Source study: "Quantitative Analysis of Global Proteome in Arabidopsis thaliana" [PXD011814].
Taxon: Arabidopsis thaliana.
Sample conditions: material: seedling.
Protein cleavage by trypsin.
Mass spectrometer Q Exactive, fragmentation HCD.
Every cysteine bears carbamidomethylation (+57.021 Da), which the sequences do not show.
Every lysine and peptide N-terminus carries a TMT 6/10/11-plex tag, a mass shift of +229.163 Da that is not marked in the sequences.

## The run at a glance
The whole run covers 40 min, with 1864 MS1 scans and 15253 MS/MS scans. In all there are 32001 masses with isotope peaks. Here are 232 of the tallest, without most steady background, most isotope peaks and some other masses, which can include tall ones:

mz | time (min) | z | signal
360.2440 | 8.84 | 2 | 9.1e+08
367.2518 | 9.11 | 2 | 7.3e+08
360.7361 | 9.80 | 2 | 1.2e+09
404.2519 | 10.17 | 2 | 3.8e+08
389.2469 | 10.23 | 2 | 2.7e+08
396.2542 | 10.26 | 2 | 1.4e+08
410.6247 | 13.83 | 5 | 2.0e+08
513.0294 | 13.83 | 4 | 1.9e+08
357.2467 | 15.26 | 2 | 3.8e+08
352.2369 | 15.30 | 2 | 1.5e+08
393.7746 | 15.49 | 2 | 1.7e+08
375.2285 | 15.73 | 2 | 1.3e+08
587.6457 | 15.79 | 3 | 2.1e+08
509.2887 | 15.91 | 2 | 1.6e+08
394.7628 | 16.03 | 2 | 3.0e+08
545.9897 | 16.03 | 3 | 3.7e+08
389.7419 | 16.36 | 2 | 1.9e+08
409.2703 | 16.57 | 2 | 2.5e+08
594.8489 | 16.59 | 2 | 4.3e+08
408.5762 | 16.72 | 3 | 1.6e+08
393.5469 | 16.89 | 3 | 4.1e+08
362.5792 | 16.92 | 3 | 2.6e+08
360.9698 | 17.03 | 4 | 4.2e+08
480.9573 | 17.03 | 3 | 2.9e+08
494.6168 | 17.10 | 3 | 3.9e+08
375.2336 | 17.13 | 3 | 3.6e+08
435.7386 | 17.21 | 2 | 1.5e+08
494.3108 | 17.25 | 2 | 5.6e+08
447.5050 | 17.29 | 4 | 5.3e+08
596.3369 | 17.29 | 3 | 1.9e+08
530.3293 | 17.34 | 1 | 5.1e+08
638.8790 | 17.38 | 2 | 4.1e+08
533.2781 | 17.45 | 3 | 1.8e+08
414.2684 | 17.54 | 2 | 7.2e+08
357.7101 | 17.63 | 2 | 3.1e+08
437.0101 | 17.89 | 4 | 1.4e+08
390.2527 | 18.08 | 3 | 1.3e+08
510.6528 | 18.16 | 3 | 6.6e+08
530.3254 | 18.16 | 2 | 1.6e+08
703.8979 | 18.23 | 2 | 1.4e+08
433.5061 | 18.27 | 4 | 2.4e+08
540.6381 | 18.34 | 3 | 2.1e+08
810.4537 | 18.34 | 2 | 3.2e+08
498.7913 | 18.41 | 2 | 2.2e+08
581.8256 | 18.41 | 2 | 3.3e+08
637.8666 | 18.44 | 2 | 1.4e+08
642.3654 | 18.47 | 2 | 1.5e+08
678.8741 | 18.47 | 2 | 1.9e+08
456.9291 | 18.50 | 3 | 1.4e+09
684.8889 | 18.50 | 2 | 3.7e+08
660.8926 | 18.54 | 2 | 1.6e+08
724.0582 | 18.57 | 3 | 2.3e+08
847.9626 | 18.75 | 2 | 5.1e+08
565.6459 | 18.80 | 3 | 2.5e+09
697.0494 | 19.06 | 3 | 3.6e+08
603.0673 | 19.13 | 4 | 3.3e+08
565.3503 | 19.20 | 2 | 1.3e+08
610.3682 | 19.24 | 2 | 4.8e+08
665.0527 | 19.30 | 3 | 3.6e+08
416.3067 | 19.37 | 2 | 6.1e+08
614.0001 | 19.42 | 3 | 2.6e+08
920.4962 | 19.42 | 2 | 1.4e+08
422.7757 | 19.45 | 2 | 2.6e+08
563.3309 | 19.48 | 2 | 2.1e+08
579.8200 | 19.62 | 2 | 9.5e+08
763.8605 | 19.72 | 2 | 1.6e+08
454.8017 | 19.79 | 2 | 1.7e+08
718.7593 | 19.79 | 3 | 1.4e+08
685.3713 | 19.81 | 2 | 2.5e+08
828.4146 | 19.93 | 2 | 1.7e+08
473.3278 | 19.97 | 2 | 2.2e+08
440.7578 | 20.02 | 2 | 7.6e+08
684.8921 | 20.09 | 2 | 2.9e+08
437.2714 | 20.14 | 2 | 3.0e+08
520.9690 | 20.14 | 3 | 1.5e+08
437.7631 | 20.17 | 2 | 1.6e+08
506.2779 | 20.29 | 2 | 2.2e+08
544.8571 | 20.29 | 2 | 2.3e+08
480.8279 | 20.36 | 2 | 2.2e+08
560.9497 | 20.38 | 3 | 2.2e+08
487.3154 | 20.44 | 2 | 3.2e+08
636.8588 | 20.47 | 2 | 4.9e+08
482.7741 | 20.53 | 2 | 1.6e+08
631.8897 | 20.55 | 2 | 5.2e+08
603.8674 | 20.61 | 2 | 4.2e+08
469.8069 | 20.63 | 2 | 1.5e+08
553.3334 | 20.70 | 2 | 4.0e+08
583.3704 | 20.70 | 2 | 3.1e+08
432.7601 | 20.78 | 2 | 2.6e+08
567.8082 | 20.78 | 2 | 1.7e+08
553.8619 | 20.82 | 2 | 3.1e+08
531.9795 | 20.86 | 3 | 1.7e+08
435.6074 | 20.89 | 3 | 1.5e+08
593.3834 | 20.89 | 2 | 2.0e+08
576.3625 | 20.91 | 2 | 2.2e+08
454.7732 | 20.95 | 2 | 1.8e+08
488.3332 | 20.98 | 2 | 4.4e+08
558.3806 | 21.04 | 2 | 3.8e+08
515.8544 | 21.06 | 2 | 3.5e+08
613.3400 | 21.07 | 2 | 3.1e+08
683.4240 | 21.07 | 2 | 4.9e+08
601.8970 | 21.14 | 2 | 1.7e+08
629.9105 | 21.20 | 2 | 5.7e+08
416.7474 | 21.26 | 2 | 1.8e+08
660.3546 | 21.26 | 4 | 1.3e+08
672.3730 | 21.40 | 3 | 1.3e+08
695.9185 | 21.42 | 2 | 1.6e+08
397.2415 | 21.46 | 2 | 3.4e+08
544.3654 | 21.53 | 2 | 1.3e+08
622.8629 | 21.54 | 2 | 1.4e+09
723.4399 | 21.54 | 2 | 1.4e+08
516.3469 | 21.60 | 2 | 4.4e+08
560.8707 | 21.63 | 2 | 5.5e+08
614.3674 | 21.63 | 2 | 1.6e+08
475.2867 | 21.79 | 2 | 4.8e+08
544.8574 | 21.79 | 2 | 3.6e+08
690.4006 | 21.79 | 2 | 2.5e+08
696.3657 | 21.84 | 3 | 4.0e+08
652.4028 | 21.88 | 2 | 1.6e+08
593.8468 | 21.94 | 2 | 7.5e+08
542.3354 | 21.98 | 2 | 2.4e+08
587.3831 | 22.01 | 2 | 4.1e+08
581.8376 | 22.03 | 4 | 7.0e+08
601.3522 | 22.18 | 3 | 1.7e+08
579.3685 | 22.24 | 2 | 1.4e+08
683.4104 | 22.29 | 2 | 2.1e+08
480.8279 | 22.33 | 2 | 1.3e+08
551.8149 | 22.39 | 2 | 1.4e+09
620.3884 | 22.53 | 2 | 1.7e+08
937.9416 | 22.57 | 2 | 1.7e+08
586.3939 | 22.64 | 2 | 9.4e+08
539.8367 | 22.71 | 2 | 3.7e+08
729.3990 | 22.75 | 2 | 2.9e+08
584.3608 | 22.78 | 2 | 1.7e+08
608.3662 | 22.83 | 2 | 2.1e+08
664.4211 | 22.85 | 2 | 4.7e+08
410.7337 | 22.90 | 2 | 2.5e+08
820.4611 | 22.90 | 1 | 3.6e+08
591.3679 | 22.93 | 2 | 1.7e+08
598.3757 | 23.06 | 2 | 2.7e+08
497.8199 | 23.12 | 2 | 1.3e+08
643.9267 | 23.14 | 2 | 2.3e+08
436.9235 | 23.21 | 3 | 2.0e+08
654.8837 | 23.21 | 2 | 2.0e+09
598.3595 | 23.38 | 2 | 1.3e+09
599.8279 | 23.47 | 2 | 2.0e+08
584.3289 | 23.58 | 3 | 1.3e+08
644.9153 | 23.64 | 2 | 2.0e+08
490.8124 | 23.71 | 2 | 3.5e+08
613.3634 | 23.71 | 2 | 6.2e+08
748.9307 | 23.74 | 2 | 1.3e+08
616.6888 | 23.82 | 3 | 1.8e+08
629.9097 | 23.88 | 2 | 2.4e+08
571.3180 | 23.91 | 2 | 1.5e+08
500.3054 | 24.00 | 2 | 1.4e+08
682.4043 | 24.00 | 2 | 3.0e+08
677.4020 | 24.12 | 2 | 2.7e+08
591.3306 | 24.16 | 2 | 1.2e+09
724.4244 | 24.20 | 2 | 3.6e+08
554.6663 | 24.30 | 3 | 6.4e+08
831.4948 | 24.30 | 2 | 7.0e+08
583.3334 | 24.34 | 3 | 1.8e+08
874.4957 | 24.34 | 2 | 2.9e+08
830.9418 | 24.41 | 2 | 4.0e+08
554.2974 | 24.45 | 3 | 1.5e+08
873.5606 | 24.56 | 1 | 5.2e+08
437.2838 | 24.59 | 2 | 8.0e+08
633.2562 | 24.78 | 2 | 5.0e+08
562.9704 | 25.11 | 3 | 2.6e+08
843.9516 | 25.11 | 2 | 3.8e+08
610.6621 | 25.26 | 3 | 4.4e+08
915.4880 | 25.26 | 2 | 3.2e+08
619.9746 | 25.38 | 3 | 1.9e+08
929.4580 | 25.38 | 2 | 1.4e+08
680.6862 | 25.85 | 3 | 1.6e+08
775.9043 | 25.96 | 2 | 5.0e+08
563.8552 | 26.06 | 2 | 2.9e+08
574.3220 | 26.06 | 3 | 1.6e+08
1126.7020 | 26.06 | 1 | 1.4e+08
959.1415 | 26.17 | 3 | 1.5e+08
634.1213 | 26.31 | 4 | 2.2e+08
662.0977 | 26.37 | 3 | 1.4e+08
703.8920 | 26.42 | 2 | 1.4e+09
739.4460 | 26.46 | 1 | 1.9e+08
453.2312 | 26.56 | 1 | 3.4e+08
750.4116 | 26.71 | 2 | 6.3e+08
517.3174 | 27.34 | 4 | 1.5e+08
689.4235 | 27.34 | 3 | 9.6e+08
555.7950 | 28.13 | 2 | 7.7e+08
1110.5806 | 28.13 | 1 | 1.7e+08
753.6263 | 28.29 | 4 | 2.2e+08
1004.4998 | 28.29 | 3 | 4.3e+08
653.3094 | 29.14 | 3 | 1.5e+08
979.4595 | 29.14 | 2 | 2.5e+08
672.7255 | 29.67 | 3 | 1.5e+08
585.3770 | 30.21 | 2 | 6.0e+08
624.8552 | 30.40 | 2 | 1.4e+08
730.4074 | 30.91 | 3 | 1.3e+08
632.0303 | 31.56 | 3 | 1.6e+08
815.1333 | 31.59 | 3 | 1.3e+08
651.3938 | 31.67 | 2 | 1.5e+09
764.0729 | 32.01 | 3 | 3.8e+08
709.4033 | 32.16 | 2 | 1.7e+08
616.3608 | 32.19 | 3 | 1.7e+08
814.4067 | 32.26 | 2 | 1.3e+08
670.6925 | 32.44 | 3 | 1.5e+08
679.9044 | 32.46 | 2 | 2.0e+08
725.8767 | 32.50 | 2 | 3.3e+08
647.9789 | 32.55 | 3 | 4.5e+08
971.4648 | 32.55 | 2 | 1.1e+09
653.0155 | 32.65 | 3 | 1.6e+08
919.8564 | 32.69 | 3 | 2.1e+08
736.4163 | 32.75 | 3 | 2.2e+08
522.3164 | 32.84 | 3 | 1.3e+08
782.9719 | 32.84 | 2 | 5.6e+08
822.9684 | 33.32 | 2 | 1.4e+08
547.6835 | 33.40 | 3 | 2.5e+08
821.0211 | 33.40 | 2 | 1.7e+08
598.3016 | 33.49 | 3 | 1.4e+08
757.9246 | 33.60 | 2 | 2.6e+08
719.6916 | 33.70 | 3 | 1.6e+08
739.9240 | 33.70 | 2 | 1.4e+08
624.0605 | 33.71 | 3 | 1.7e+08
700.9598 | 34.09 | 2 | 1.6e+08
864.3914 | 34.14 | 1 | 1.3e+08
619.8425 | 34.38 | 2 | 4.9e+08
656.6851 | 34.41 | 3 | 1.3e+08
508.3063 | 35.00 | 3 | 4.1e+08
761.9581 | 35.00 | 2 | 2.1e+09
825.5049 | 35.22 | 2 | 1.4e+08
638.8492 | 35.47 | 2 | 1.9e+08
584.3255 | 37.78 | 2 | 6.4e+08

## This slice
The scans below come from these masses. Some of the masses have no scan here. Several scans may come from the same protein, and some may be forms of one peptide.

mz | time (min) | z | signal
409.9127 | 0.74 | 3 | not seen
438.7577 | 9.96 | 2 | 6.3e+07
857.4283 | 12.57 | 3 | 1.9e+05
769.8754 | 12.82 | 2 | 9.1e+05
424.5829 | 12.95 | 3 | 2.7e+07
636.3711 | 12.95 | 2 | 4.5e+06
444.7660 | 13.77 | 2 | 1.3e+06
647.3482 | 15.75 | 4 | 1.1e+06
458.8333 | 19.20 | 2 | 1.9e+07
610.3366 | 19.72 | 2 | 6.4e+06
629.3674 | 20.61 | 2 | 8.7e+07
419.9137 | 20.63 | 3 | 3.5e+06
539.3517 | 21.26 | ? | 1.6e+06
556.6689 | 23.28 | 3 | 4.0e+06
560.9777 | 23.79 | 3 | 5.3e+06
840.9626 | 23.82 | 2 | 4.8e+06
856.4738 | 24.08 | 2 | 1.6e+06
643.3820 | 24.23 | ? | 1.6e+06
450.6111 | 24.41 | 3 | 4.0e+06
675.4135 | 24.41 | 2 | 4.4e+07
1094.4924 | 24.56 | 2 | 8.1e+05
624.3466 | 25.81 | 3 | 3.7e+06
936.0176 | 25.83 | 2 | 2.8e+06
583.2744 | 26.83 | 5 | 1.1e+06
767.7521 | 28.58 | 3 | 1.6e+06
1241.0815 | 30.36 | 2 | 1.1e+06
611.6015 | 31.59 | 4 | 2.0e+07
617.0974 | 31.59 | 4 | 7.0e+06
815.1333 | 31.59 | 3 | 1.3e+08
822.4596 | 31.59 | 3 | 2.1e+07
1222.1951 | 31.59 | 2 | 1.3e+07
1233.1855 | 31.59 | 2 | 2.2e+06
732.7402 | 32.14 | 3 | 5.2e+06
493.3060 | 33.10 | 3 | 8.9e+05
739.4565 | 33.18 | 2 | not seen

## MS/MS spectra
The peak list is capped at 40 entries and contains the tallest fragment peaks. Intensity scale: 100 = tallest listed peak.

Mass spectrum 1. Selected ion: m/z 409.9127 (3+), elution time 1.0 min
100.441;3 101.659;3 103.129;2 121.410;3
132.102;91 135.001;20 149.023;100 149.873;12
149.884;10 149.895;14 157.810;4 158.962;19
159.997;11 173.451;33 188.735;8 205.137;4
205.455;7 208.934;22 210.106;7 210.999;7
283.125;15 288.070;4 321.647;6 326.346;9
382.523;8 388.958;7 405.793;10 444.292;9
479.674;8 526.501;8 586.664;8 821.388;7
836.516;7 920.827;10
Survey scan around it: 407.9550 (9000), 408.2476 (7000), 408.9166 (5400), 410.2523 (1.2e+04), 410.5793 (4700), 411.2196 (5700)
Peptide call: not identified

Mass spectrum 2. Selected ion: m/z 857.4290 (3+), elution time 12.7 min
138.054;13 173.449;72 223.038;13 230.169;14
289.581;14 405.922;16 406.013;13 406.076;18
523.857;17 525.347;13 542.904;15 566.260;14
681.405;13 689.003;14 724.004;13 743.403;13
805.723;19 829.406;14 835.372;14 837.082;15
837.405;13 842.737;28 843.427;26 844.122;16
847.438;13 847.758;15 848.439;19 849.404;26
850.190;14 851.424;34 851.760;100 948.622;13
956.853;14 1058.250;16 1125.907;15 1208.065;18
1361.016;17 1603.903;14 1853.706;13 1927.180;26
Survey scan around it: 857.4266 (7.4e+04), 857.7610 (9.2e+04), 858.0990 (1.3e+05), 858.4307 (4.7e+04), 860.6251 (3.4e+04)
Peptide call: unidentified

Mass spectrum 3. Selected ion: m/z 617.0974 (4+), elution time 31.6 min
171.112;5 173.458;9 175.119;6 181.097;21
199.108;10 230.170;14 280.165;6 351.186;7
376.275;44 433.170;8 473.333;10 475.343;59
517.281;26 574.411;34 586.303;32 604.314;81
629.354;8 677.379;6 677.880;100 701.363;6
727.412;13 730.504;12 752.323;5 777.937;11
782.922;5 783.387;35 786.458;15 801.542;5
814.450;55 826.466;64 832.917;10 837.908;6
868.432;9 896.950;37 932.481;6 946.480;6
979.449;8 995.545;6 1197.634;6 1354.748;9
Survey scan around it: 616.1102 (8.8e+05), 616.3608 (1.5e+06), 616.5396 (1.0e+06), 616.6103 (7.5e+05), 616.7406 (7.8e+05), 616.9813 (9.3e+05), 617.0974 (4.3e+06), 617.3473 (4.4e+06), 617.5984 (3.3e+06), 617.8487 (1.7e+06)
Peptide call: ATDSPLPTVPGYDVAGVVVK + a sodium ion in place of a proton (+21.982 Da) (site open) [highly likely]
Peak labels: 677.880 [y11²⁺], 604.314 [b4], 826.466 [y14²⁺], 475.343 [y2], 814.450 [b6], 376.275 [y1], 574.411 [y3], 586.303 [b4-H2O], 517.281 [b3], 181.097 [PT-H2O internal], 786.458 [a6], 230.170 [whole tag], 727.412 [y12²⁺], 730.504 [y5], 777.937 [y13²⁺], 199.108 [PT internal], 1354.748 [y11], 629.354 [y10²⁺], 701.363 [b5], 171.112 [VA internal], 801.542 [y6]

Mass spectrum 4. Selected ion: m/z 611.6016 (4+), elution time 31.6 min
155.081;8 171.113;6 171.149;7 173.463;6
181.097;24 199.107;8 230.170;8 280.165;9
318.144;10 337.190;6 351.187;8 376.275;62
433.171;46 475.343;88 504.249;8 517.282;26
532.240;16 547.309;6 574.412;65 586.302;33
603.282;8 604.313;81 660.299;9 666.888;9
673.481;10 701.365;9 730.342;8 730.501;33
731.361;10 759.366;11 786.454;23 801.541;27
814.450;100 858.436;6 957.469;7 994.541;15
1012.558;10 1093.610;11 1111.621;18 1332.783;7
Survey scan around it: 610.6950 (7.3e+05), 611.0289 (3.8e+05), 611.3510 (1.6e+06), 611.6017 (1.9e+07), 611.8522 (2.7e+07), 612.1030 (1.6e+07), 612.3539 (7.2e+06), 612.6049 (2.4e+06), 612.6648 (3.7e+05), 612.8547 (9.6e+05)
Relative to scan 3, this peptide measures about 21.98 Da lighter. Shared peaks include scan 3's b4, b5, b6, y1, y2, y3, y5 and y6. Moved by the same mass, divided by the ion's charge: scan 3's y11²⁺ to 666.888.
Peptide call: ATDSPLPTVPGYDVAGVVVK [almost certain]
Peak labels: 814.450 [b6], 475.343 [y2], 604.313 [b4], 574.412 [y3], 376.275 [y1], 433.171 [PGYD internal], 730.501 [y5], 586.302 [b4-H2O], 801.541 [y6], 517.282 [b3], 181.097 [PT-H2O internal], 786.454 [a6], 1111.621 [b9], 532.240 [PGYDV internal], 994.541 [b8-H2O], 1093.610 [b9-H2O], 1012.558 [b8], 673.481 [y4], 318.144 [PGY internal], 701.365 [b5], 666.888 [y11²⁺], 230.170 [whole tag], 199.107 [PT internal], 155.081 [PG internal], 171.113 [VA internal]

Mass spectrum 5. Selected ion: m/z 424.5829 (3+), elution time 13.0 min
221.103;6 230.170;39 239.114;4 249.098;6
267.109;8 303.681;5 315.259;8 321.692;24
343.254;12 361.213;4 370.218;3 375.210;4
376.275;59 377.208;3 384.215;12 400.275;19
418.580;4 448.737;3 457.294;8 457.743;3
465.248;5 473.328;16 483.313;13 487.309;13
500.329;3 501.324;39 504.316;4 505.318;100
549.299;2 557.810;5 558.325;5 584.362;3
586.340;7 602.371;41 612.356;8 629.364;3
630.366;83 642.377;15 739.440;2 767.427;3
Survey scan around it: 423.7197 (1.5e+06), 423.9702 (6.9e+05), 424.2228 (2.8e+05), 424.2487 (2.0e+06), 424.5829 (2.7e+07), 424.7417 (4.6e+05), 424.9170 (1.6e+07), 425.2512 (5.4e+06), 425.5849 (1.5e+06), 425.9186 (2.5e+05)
Peptide call: IGTEHEK [almost certain]
Peak labels: 505.318 [y2], 630.366 [b4], 376.275 [y1], 602.371 [a4], 501.324 [b3], 230.170 [whole tag], 321.692 [y3²⁺], 400.275 [b2], 473.328 [a3], 642.377 [y3], 483.313 [b3-H2O], 487.309 [y2-H2O], 343.254 [b1], 384.215 [b5²⁺], 315.259 [a1], 267.109 [EH internal], 612.356 [b4-H2O], 249.098 [EH-H2O internal], 465.248 [y6²⁺], 418.580 [parent-H2O³⁺], 239.114 [EH-CO internal], 375.210 [b5-H2O²⁺], 448.737 [b6²⁺], 377.208 [y4-H2O²⁺], 767.427 [b5]

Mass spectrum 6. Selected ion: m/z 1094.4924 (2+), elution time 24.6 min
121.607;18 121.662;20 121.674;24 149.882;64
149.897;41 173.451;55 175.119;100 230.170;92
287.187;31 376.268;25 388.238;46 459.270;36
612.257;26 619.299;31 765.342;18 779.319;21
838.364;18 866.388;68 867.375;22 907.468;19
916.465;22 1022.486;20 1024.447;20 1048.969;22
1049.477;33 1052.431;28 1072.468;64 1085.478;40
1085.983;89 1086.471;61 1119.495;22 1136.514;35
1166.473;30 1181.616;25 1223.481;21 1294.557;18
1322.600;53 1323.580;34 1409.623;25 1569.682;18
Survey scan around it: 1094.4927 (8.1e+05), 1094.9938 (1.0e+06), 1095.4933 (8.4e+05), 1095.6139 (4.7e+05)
Peptide call: GTACCSWNGVTCLTTDR [almost certain]
Peak labels: 175.119 [y1], 1085.983 [parent-NH3²⁺], 866.388 [y7], 1322.600 [y11], 388.238 [b2], 1085.478 [parent-H2O²⁺], 459.270 [b3], 1136.514 [y10], 287.187 [b1], 619.299 [b4], 1166.473 [b8], 1052.431 [b7], 1409.623 [y12], 1119.495 [y10-NH3], 779.319 [b5], 1223.481 [b9], 1022.486 [y9], 1569.682 [y13], 765.342 [y6]

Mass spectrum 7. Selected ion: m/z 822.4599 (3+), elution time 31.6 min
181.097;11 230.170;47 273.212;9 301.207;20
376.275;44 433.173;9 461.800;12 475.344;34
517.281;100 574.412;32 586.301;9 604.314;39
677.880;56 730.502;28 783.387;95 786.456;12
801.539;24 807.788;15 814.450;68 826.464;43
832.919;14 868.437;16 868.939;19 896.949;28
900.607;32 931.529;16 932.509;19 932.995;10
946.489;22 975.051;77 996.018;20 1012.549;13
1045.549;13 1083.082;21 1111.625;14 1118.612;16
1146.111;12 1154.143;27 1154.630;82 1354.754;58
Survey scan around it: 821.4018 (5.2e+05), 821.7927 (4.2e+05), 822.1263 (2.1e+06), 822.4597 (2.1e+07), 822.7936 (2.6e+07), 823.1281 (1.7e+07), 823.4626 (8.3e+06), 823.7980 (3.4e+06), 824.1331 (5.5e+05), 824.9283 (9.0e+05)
Same neutral mass as scan 3, at another charge and at about the same time. Shared peaks include that scan's y1, y2, y3, y5, y6, y11, y11²⁺ and y14²⁺.
Peptide call: ATDSPLPTVPGYDVAGVVVK plus a sodium ion in place of a proton (+21.982 Da), site not determined [highly likely]
Peak labels: 517.281 [b3], 975.051 [y17²⁺], 814.450 [b6], 1354.754 [y11], 677.880 [y11²⁺], 230.170 [whole tag], 376.275 [y1], 826.464 [y14²⁺], 604.314 [b4], 475.344 [y2], 574.412 [y3], 900.607 [y7], 730.502 [y5], 801.539 [y6], 1083.082 [y19²⁺], 301.207 [b1], 931.529 [y16²⁺], 1111.625 [b9], 1012.549 [b8], 786.456 [a6], 586.301 [b4-H2O], 273.212 [a1]

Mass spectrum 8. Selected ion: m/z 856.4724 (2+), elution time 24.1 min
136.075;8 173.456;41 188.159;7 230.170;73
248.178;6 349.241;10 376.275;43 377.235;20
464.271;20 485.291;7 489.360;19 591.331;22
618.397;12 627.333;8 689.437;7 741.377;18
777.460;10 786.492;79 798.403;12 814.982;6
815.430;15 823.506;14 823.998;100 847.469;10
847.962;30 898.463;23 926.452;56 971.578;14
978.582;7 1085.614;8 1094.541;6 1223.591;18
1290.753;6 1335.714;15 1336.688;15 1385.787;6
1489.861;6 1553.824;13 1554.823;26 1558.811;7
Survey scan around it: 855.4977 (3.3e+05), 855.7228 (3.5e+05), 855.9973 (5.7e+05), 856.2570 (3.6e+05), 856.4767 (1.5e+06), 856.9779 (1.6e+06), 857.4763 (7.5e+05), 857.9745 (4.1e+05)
Peptide call: FSYNGQPAEIK [almost certain]
Peak labels: 786.492 [y5], 230.170 [whole tag], 926.452 [b6], 376.275 [y1], 847.962 [parent-NH3²⁺], 898.463 [a6], 377.235 [b1], 464.271 [b2], 489.360 [y2], 1223.591 [b9], 741.377 [b4], 1335.714 [y10], 1336.688 [b10], 971.578 [y7], 618.397 [y3], 798.403 [b5], 349.241 [a1], 847.469 [parent-H2O²⁺], 627.333 [b3], 1085.614 [y8], 136.075 [Imm-Y], 689.437 [y4], 1094.541 [b8]

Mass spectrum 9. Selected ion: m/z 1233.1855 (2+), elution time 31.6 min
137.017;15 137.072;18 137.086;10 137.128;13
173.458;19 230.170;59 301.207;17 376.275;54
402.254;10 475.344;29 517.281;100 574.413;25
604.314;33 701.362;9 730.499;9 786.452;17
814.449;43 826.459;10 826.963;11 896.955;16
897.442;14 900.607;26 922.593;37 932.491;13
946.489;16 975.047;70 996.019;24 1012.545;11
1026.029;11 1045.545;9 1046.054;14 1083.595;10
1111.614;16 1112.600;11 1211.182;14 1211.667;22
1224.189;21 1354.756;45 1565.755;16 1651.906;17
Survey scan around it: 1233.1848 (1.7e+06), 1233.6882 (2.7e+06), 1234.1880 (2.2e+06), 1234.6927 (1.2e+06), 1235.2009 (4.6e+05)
Same neutral mass as scan 7, in a different charge state and at about the same time. Recurring here: that scan's y1, y2, y3, y5, y7, y11, y14²⁺ and y17²⁺.
Peptide call: ATDSPLPTVPGYDVAGVVVK, carrying a sodium ion in place of a proton (+21.982 Da) at an undetermined site [highly likely]
Peak labels: 517.281 [b3], 975.047 [y17²⁺], 230.170 [whole tag], 376.275 [y1], 1354.756 [y11], 814.449 [b6], 604.314 [b4], 475.344 [y2], 900.607 [y7], 574.413 [y3], 1224.189 [parent-H2O²⁺], 1651.906 [y14], 786.452 [a6], 301.207 [b1], 1565.755 [b13], 1111.614 [b9], 826.963 [y14²⁺ M+1], 1012.545 [b8], 402.254 [b2], 826.459 [y14²⁺], 701.362 [b5], 730.499 [y5]

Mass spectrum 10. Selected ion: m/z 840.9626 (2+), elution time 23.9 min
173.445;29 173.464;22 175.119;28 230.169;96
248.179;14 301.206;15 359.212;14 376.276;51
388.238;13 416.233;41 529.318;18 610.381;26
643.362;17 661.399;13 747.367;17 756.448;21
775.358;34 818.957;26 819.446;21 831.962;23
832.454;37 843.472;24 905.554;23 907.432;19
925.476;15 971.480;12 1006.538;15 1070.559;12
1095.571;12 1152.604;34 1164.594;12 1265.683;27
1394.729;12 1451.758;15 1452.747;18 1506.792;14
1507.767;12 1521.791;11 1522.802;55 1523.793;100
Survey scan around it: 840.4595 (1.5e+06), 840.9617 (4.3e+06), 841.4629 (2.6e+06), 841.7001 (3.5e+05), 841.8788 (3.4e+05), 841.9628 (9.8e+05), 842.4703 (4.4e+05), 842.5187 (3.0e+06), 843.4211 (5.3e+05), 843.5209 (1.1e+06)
Peptide call: GEIGGISYGTQTLR [almost certain]
Peak labels: 230.169 [whole tag], 416.233 [b2], 832.454 [parent-NH3²⁺], 1152.604 [y11], 175.119 [y1], 1265.683 [y12], 843.472 [b7], 831.962 [parent-H2O²⁺], 756.448 [b6], 529.318 [b3], 643.362 [b5], 925.476 [y8], 1006.538 [b8], 1506.792 [b13], 388.238 [a2], 1164.594 [b10], 1095.571 [y10], 1394.729 [y13]

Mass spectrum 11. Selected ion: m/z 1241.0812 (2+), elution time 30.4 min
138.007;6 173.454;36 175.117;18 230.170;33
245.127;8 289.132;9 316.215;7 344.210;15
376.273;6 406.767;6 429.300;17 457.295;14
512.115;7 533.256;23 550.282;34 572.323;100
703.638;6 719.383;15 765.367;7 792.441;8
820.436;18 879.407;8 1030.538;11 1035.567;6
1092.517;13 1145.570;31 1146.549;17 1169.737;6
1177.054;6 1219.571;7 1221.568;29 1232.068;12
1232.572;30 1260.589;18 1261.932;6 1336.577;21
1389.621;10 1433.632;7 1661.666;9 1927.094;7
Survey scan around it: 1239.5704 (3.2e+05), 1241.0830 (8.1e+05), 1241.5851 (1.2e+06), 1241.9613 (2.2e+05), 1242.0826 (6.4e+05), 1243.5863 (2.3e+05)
Peptide call: no peptide assigned

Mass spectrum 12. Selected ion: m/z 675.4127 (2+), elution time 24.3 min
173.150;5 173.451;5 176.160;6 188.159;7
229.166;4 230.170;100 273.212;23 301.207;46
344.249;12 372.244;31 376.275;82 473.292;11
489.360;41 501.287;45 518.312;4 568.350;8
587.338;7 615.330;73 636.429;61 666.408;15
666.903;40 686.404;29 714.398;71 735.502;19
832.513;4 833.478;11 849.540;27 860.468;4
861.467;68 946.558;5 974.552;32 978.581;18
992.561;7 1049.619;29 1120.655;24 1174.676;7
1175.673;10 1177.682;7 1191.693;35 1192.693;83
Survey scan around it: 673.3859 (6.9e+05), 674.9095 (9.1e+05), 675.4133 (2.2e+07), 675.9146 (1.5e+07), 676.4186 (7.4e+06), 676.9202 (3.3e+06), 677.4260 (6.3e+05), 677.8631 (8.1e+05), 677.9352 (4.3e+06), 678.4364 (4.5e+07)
Peptide call: AAENVFIK [almost certain]
Peak labels: 230.170 [whole tag], 376.275 [y1], 615.330 [b4], 714.398 [b5], 861.467 [b6], 636.429 [y3], 301.207 [b1], 501.287 [b3], 489.360 [y2], 666.903 [parent-NH3²⁺], 974.552 [b7], 372.244 [b2], 686.404 [a5], 1049.619 [y7], 849.540 [y5], 273.212 [a1], 735.502 [y4], 978.581 [y6], 666.408 [parent-H2O²⁺], 344.249 [a2], 473.292 [a3], 833.478 [a6], 587.338 [a4], 946.558 [a7], 832.513 [y5-NH3]

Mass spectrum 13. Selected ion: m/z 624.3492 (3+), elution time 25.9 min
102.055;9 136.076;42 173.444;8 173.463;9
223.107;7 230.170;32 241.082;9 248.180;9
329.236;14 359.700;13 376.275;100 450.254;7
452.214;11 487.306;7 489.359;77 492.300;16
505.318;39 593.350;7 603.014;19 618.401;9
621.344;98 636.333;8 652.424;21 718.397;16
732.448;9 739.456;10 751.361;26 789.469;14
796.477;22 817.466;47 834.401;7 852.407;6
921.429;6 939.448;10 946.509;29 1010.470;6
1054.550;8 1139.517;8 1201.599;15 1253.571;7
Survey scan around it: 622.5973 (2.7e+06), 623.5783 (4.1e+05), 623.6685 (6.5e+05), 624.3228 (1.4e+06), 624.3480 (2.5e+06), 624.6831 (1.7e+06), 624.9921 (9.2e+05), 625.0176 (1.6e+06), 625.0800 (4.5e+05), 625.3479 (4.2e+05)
Peptide call: VYEPVEEGSYIK [highly likely]
Peak labels: 376.275 [y1], 621.344 [b3], 489.359 [y2], 817.466 [b5], 136.076 [Imm-Y], 230.170 [whole tag], 946.509 [b6], 796.477 [y5], 652.424 [y3], 718.397 [b4], 492.300 [b2], 1201.599 [b9-H2O], 789.469 [a5], 329.236 [b1], 739.456 [y4], 102.055 [Imm-E], 593.350 [a3]
Likely also present: GYWDTSAENIEK, 3+, precursor 624.32. Ions: 450.254 [b2], 505.318 [y2], 618.401 [y3], 636.333 [b3], 732.448 [y4], 751.361 [b4], 852.407 [b5], 1010.470 [b7], 1139.517 [b8]

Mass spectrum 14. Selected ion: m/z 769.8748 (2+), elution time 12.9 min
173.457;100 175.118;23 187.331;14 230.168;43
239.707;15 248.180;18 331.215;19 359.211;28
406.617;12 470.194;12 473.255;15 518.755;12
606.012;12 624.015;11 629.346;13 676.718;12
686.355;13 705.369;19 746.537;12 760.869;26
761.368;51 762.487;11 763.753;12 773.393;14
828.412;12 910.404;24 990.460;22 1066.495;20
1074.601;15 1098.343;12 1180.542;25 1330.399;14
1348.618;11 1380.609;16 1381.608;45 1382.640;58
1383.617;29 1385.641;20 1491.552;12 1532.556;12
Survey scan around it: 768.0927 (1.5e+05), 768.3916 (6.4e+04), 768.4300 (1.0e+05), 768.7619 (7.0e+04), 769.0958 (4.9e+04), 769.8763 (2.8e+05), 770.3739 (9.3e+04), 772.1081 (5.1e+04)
Peptide call: ENGVGSCGVSSTR [almost certain]
Peak labels: 761.368 [parent-NH3²⁺], 230.168 [whole tag], 359.211 [b1], 760.869 [parent-H2O²⁺], 1180.542 [y12], 910.404 [y9], 175.118 [y1], 990.460 [b8], 1066.495 [y11], 331.215 [a1], 473.255 [b2], 773.393 [b6], 686.355 [b5], 629.346 [b4]

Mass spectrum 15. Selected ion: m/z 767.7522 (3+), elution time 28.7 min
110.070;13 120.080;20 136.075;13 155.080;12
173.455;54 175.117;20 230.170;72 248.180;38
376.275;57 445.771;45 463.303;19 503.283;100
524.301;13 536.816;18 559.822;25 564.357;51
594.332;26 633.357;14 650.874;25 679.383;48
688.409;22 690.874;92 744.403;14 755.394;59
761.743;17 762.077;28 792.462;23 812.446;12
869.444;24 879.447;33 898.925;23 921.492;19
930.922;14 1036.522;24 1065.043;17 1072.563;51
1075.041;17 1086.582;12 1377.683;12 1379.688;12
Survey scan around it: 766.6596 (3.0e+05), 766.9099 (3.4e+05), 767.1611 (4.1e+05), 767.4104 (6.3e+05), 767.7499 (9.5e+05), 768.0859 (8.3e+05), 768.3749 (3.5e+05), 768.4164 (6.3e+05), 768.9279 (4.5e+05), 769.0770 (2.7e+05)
Peptide call: SKTDDLFDELDTSK [almost certain]
Peak labels: 503.283 [b5²⁺], 690.874 [b8²⁺], 230.170 [whole tag], 755.394 [b9²⁺], 376.275 [y1], 564.357 [y3], 679.383 [y4], 445.771 [b4²⁺], 762.077 [parent-NH3³⁺], 559.822 [b6²⁺], 869.444 [b11²⁺], 1036.522 [y7], 792.462 [y5], 120.080 [Imm-F], 463.303 [y2], 921.492 [y6], 761.743 [parent-H2O³⁺], 633.357 [b7²⁺]

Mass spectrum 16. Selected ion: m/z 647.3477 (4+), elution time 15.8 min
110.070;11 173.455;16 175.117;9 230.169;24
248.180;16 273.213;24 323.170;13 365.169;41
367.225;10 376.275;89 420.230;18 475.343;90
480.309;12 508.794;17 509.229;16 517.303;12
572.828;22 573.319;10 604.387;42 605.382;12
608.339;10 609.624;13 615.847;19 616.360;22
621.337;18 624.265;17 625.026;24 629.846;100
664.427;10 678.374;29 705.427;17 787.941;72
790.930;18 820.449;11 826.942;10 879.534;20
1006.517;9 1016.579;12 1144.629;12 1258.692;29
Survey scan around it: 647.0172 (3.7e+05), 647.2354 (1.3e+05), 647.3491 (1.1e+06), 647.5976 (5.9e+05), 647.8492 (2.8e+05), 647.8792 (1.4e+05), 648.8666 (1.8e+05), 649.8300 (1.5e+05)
Peptide call: HILATNHQNPPQADDTEVK [almost certain]
Peak labels: 629.846 [b9²⁺], 475.343 [y2], 376.275 [y1], 604.387 [y3], 1258.692 [b9], 678.374 [b10²⁺], 230.169 [whole tag], 572.828 [b8²⁺], 879.534 [b6], 420.230 [b9³⁺], 790.930 [b12²⁺], 621.337 [b9-NH3²⁺], 624.265 [PPQADD internal], 705.427 [y4], 508.794 [b7²⁺], 323.170 [PPQ internal], 480.309 [b2], 1144.629 [b8], 1016.579 [b7], 110.070 [Imm-H], 820.449 [y5], 664.427 [b4], 367.225 [b1], 1006.517 [y7]

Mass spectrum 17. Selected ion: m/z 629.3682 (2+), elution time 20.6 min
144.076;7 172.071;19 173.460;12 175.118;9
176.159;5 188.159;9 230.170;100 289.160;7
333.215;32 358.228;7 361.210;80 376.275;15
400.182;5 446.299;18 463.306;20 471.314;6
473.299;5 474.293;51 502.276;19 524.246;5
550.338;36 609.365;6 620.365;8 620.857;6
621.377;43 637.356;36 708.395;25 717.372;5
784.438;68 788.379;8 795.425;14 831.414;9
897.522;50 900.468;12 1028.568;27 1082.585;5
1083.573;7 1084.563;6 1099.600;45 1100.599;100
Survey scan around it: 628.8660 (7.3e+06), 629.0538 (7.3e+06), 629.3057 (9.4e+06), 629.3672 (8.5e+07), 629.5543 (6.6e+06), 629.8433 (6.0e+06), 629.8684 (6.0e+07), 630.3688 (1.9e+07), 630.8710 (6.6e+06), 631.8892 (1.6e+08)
Peptide call: MLYASSK [about even]; MIYASSK [about even]
I/L variants: identical fragment masses.
Peak labels (first sequence): 230.170 [whole tag], 361.210 [b1], 784.438 [y5], 474.293 [b2], 897.522 [y6], 621.377 [y4], 550.338 [y3], 637.356 [b3], 333.215 [a1], 708.395 [b4], 463.306 [y2], 446.299 [a2], 376.275 [y1], 795.425 [b5], 620.365 [parent-H2O²⁺], 620.857 [parent-NH3²⁺], 609.365 [a3]

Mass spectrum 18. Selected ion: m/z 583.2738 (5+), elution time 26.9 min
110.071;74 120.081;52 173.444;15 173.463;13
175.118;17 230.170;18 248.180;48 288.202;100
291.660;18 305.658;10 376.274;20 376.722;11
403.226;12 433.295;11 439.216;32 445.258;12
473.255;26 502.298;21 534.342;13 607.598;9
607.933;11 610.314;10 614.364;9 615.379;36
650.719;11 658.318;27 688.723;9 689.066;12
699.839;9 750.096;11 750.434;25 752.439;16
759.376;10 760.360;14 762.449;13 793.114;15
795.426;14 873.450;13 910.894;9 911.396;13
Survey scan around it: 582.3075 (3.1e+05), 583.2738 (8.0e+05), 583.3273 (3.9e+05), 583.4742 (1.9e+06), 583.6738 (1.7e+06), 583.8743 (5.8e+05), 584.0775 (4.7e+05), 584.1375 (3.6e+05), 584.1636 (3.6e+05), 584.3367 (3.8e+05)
Peptide call: none found

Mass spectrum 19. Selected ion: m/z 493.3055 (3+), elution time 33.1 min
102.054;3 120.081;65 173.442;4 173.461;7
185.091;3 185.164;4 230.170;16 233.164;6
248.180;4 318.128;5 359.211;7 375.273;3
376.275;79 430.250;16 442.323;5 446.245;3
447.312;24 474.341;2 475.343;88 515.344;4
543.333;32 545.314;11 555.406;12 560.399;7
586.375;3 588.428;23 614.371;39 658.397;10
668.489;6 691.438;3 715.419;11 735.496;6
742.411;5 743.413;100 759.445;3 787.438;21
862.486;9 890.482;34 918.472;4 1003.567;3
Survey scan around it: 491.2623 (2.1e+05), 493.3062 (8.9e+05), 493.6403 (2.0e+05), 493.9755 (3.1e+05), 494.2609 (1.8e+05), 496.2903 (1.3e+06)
Peptide call: EALAEFLVK [about even]; EAIAEFLVK [about even]
I/L variants: identical fragment masses.
Peak labels (first sequence): 743.413 [b5], 475.343 [y2], 376.275 [y1], 120.081 [Imm-F], 614.371 [b4], 890.482 [b6], 543.333 [b3], 588.428 [y3], 230.170 [whole tag], 430.250 [b2], 715.419 [a5], 862.486 [a6], 359.211 [b1], 735.496 [y4], 515.344 [a3], 1003.567 [b7], 102.054 [Imm-E], 586.375 [a4]
Likely also present: ESVLEMLAK, 3+, precursor 493.30. Ions: 446.245 [b2], 447.312 [y2], 545.314 [b3], 560.399 [y3], 658.397 [b4], 691.438 [y4], 787.438 [b5]

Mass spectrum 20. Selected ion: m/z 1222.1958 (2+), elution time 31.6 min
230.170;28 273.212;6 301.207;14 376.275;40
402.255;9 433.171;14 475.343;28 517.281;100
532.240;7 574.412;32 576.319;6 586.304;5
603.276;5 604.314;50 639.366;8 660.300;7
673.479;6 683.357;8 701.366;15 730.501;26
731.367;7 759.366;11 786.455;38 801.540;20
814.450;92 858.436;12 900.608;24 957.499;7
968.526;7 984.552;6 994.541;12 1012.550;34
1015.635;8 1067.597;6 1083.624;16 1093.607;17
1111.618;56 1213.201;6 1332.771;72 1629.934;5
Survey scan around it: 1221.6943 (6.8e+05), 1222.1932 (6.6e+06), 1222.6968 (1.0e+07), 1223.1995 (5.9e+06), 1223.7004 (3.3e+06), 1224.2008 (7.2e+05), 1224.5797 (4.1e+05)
Same neutral mass as scan 4, at another charge and at about the same time. The peaks in common include that scan's b8, b9, y1, y2, y3, y4, y5 and y6.
Peptide call: ATDSPLPTVPGYDVAGVVVK [almost certain]
Peak labels: 517.281 [b3], 814.450 [b6], 1332.771 [y11], 1111.618 [b9], 604.314 [b4], 376.275 [y1], 786.455 [a6], 1012.550 [b8], 574.412 [y3], 230.170 [whole tag], 475.343 [y2], 730.501 [y5], 900.608 [y7], 801.540 [y6], 1093.607 [b9-H2O], 1083.624 [a9], 701.366 [b5], 301.207 [b1], 433.171 [PGYD internal], 994.541 [b8-H2O], 402.255 [b2], 683.357 [b5-H2O], 1015.635 [y8], 532.240 [PGYDV internal], 273.212 [a1], 984.552 [a8], 673.479 [y4], 576.319 [a4], 603.276 [PGYDVA internal], 1629.934 [y14], 586.304 [b4-H2O]

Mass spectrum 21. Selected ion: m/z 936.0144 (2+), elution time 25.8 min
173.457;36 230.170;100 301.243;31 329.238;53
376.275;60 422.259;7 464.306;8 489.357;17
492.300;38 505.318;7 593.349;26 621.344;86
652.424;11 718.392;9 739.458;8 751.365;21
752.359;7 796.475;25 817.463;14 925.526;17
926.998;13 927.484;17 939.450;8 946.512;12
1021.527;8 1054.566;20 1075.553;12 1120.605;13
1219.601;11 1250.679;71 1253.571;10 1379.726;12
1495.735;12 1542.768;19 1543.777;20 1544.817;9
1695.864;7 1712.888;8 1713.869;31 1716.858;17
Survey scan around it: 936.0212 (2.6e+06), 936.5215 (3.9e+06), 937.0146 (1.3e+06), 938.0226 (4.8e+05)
The same neutral mass as scan 13, in a different charge state and at about the same time. The peaks in common include scan 13's b4, b5, b6, y1, y2, y3, y4 and y5.
Peptide call: VYEPVEEGSYIK [almost certain]
Peak labels: 230.170 [whole tag], 621.344 [b3], 1250.679 [y9], 376.275 [y1], 329.238 [b1], 492.300 [b2], 301.243 [a1], 593.349 [a3], 796.475 [y5], 1054.566 [y7], 1543.777 [y11 M+1], 1542.768 [y11], 925.526 [y6], 489.357 [y2], 927.484 [parent-NH3²⁺], 817.463 [b5], 926.998 [parent-H2O²⁺], 1075.553 [b7], 1379.726 [y10], 1495.735 [b11], 946.512 [b6], 652.424 [y3], 1219.601 [b9], 718.392 [b4], 464.306 [a2], 739.458 [y4]

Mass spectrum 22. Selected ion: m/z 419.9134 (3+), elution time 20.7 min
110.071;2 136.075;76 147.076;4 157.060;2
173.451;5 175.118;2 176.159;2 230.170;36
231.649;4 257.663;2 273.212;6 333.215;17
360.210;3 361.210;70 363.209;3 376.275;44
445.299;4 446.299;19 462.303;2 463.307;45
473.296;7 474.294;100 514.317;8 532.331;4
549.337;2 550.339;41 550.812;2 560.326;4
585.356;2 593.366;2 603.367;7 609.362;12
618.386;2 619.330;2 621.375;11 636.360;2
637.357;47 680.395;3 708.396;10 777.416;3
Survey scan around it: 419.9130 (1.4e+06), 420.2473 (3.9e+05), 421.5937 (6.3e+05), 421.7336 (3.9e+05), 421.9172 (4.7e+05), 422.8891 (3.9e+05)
Peptide call: MLYASSK [about even]; MIYASSK [about even]
I/L variants: identical fragment masses.
Peak labels (first sequence): 474.294 [b2], 136.075 [Imm-Y], 361.210 [b1], 637.357 [b3], 463.307 [y2], 376.275 [y1], 550.339 [y3], 230.170 [whole tag], 446.299 [a2], 333.215 [a1], 609.362 [a3], 621.375 [y4], 708.396 [b4], 603.367 [y4-H2O], 532.331 [y3-H2O], 445.299 [y2-H2O], 680.395 [a4], 777.416 [b5-H2O]

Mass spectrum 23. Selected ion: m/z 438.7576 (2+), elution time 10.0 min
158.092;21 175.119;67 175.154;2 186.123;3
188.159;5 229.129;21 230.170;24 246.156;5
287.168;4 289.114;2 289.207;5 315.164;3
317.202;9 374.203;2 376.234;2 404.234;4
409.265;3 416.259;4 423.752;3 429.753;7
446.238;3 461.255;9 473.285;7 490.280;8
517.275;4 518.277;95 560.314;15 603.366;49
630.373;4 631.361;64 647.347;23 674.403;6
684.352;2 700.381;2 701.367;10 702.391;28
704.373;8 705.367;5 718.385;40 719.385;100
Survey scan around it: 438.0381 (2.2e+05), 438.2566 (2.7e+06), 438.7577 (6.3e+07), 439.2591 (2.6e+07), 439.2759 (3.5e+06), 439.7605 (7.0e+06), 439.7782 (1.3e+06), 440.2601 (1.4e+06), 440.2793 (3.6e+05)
Peptide call: SSGGIAR [almost certain]
Peak labels: 518.277 [b4], 175.119 [y1], 631.361 [b5], 603.366 [a5], 702.391 [b6], 230.170 [whole tag], 158.092 [y1-NH3], 229.129 [y2-NH3], 560.314 [y6], 317.202 [b1], 461.255 [b3], 490.280 [a4], 429.753 [parent-H2O²⁺], 473.285 [y5], 674.403 [a6], 246.156 [y2], 289.207 [a1], 404.234 [b2], 416.259 [y4], 315.164 [SGGI internal]

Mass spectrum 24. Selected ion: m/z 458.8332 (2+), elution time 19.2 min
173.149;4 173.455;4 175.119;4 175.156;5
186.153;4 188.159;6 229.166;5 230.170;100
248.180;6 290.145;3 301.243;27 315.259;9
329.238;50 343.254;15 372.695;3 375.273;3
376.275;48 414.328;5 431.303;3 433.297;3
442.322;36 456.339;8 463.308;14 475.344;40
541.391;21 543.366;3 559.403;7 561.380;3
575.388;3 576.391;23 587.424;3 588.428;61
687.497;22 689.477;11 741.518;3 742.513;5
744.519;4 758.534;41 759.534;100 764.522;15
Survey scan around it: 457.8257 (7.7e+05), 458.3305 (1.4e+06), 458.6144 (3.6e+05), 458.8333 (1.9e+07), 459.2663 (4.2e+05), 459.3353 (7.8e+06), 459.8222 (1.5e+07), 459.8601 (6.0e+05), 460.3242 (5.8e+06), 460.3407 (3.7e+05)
Peptide call: not identified

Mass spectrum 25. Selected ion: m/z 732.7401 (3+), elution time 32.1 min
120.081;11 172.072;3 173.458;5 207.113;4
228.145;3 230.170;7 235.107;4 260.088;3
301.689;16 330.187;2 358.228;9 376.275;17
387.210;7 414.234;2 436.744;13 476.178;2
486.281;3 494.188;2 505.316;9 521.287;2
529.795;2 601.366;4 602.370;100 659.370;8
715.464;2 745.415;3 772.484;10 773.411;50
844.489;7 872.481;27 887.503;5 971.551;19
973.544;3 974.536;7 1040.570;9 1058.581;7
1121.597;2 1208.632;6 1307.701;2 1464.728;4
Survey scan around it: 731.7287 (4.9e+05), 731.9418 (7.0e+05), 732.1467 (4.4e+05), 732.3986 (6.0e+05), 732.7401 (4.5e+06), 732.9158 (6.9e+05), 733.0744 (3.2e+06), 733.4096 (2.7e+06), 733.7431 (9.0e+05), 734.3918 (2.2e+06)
Peptide call: no peptide assigned

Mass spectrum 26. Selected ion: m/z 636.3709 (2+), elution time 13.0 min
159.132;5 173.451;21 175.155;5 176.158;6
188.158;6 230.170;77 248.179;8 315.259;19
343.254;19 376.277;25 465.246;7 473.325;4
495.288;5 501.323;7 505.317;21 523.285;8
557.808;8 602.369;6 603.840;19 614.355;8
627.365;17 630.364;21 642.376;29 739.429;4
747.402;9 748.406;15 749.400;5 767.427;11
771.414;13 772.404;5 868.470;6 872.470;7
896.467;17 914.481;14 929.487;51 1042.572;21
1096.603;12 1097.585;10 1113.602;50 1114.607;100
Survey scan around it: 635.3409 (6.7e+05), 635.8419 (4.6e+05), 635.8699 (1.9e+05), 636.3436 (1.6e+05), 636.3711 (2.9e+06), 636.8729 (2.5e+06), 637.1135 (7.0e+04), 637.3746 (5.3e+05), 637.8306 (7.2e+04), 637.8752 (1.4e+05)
The same neutral mass as scan 5, at another charge and at about the same time. Recurring here: that scan's b1, b3, b4, b5, y1, y2, y3 and y6²⁺.
Peptide call: IGTEHEK [almost certain]
Peak labels: 230.170 [whole tag], 929.487 [y6], 642.376 [y3], 376.277 [y1], 505.317 [y2], 630.364 [b4], 315.259 [a1], 343.254 [b1], 627.365 [parent-H2O²⁺], 896.467 [b6], 771.414 [y4], 767.427 [b5], 465.246 [y6²⁺], 872.470 [y5], 501.323 [b3], 602.369 [a4], 868.470 [a6], 739.429 [a5], 473.325 [a3]

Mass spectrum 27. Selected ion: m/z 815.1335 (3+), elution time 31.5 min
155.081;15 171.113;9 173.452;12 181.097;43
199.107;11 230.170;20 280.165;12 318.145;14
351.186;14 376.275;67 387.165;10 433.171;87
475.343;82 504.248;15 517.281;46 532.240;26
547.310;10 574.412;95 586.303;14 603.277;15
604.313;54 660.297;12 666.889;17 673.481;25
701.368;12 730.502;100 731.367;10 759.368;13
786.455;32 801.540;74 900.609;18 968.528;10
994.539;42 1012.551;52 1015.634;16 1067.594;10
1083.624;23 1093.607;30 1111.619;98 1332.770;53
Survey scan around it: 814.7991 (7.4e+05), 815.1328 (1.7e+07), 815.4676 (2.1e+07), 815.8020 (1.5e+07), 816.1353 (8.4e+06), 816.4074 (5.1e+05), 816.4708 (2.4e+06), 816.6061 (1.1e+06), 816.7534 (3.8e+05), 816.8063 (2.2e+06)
Same neutral mass as scan 4, at another charge and at about the same time. Shared peaks include scan 4's b9, y1, y2, y3, y4, y5, y6 and y11²⁺.
Peptide call: ATDSPLPTVPGYDVAGVVVK [almost certain]
Peak labels: 730.502 [y5], 1111.619 [b9], 574.412 [y3], 433.171 [PGYD internal], 475.343 [y2], 801.540 [y6], 376.275 [y1], 604.313 [b4], 1332.770 [y11], 1012.551 [b8], 517.281 [b3], 181.097 [PT-H2O internal], 994.539 [b8-H2O], 1093.607 [b9-H2O], 532.240 [PGYDV internal], 673.481 [y4], 1083.624 [a9], 230.170 [whole tag], 900.609 [y7], 666.889 [y11²⁺], 1015.634 [y8], 155.081 [PG internal], 603.277 [PGYDVA internal], 318.145 [PGY internal], 586.303 [b4-H2O], 701.368 [b5], 199.107 [PT internal], 171.113 [VA internal]

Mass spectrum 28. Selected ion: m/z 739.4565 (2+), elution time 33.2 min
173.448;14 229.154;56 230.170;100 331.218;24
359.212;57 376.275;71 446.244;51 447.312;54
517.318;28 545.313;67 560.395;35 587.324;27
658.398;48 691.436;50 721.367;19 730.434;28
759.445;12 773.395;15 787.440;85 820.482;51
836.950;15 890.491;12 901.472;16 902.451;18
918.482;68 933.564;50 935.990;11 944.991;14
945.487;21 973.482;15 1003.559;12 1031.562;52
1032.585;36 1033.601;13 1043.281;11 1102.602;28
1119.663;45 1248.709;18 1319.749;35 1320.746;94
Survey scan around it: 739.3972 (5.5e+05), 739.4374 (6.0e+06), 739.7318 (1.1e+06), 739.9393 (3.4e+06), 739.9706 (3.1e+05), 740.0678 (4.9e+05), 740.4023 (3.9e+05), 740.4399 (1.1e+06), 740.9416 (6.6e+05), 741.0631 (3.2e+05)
Peptide call: EALAEFLVK [less likely]; EAIAEFLVK [less likely]
I/L variants: identical fragment masses.
Peak labels (first sequence): 230.170 [whole tag], 376.275 [y1], 359.212 [b1], 331.218 [a1], 890.491 [b6], 1003.559 [b7]
Likely also present: ESVLEMLAK, 2+, precursor 739.44. Ions: 446.244 [b2], 447.312 [y2], 545.313 [b3], 560.395 [y3], 658.398 [b4], 691.436 [y4], 787.440 [b5], 820.482 [y5], 918.482 [b6], 933.564 [y6], 1031.562 [b7], 1102.602 [b8], 1119.663 [y8]

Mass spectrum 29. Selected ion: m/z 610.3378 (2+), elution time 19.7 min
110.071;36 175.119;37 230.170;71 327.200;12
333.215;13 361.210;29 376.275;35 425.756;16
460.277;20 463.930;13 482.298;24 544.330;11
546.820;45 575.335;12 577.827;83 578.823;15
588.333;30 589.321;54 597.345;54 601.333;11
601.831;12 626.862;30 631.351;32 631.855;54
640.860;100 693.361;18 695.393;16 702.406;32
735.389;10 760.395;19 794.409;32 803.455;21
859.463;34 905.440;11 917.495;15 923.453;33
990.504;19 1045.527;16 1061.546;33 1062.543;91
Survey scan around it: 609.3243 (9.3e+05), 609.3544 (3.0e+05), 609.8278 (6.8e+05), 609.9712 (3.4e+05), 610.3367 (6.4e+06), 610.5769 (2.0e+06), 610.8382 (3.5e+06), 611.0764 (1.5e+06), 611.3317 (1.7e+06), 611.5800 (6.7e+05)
Peptide call: MVELTNQR [almost certain]
Peak labels: 230.170 [whole tag], 589.321 [b3], 175.119 [y1], 859.463 [y7], 631.351 [y5], 702.406 [b4], 361.210 [b1], 803.455 [b5], 460.277 [b2], 760.395 [y6], 917.495 [b6], 333.215 [a1], 601.831 [parent-H2O²⁺ M+1], 601.333 [parent-H2O²⁺]

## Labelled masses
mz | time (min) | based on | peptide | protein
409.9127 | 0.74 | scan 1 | unassigned | -
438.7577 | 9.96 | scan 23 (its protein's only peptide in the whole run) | SSGGIAR | RPS19A (or a close relative) (rests on one peptide)
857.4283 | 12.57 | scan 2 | unassigned | -
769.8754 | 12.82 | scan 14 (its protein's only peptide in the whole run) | ENGVGSCGVSSTR | PYD2 (rests on one peptide)
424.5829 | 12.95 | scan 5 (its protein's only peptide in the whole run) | IGTEHEK | GSH1 (rests on one peptide)
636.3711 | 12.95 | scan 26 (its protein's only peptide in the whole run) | IGTEHEK | GSH1 (rests on one peptide)
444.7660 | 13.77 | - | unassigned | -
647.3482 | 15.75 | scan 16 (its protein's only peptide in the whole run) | HILATNHQNPPQADDTEVK | Protein kinase domain-containing protein (A0A5S9UQU0) (rests on one peptide)
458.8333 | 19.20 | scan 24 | unassigned | -
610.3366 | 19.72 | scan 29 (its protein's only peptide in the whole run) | MVELTNQR | MORF6 (rests on one peptide)
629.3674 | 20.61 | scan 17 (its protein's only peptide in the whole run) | MLYASSK (I or L uncertain) | ADF8 (or a close relative) (rests on one peptide)
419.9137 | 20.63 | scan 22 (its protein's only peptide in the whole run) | MLYASSK (I or L uncertain) | ADF8 (or a close relative) (rests on one peptide)
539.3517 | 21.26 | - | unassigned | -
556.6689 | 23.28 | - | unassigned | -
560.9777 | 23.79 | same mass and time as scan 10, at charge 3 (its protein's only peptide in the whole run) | GEIGGISYGTQTLR | At2g15220/F15A23.4 (Q9SKL6) (rests on one peptide)
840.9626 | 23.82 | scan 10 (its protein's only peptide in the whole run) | GEIGGISYGTQTLR | At2g15220/F15A23.4 (Q9SKL6) (rests on one peptide)
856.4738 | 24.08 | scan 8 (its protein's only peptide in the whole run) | FSYNGQPAEIK | ACO2 (rests on one peptide)
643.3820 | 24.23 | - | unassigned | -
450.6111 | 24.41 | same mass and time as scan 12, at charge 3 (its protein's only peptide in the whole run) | AAENVFIK | At2g27730 (rests on one peptide)
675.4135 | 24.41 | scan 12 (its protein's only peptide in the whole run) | AAENVFIK | At2g27730 (rests on one peptide)
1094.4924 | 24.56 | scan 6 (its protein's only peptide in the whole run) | GTACCSWNGVTCLTTDR | Leucine-rich repeat-containing N-terminal plant-type domain-containing protein (A0A5S9WLJ4) (rests on one peptide)
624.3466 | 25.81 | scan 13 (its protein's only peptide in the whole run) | VYEPVEEGSYIK | FKFBP (rests on one peptide)
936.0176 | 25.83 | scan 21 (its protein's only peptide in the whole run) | VYEPVEEGSYIK | FKFBP (rests on one peptide)
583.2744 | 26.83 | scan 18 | unassigned | -
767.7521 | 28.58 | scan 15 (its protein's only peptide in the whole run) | SKTDDLFDELDTSK | TOP1A (or a close relative) (rests on one peptide)
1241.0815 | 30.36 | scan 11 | unassigned | -
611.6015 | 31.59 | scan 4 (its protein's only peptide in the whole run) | ATDSPLPTVPGYDVAGVVVK | AOR (rests on one peptide)
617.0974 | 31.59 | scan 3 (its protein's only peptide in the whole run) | ATDSPLPTVPGYDVAGVVVK, carrying a sodium ion in place of a proton (+21.982 Da) at an undetermined site | AOR (rests on one peptide)
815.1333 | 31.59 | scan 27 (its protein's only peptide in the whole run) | ATDSPLPTVPGYDVAGVVVK | AOR (rests on one peptide)
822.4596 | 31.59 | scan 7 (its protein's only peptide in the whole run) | ATDSPLPTVPGYDVAGVVVK with a sodium ion in place of a proton (+21.982 Da); the site is not settled | AOR (rests on one peptide)
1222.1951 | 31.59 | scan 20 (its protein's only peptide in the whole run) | ATDSPLPTVPGYDVAGVVVK | AOR (rests on one peptide)
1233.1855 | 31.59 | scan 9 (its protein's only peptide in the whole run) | ATDSPLPTVPGYDVAGVVVK, carrying a sodium ion in place of a proton (+21.982 Da) at an undetermined site | AOR (rests on one peptide)
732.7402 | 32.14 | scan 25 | unassigned | -
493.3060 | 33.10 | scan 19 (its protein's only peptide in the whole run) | EALAEFLVK (I or L uncertain) | ACBP1 (or a close relative) (rests on one peptide)
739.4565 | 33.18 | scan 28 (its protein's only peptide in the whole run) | EALAEFLVK (only a guess) | ACBP1 (or a close relative), if the peptide is right (rests on one peptide)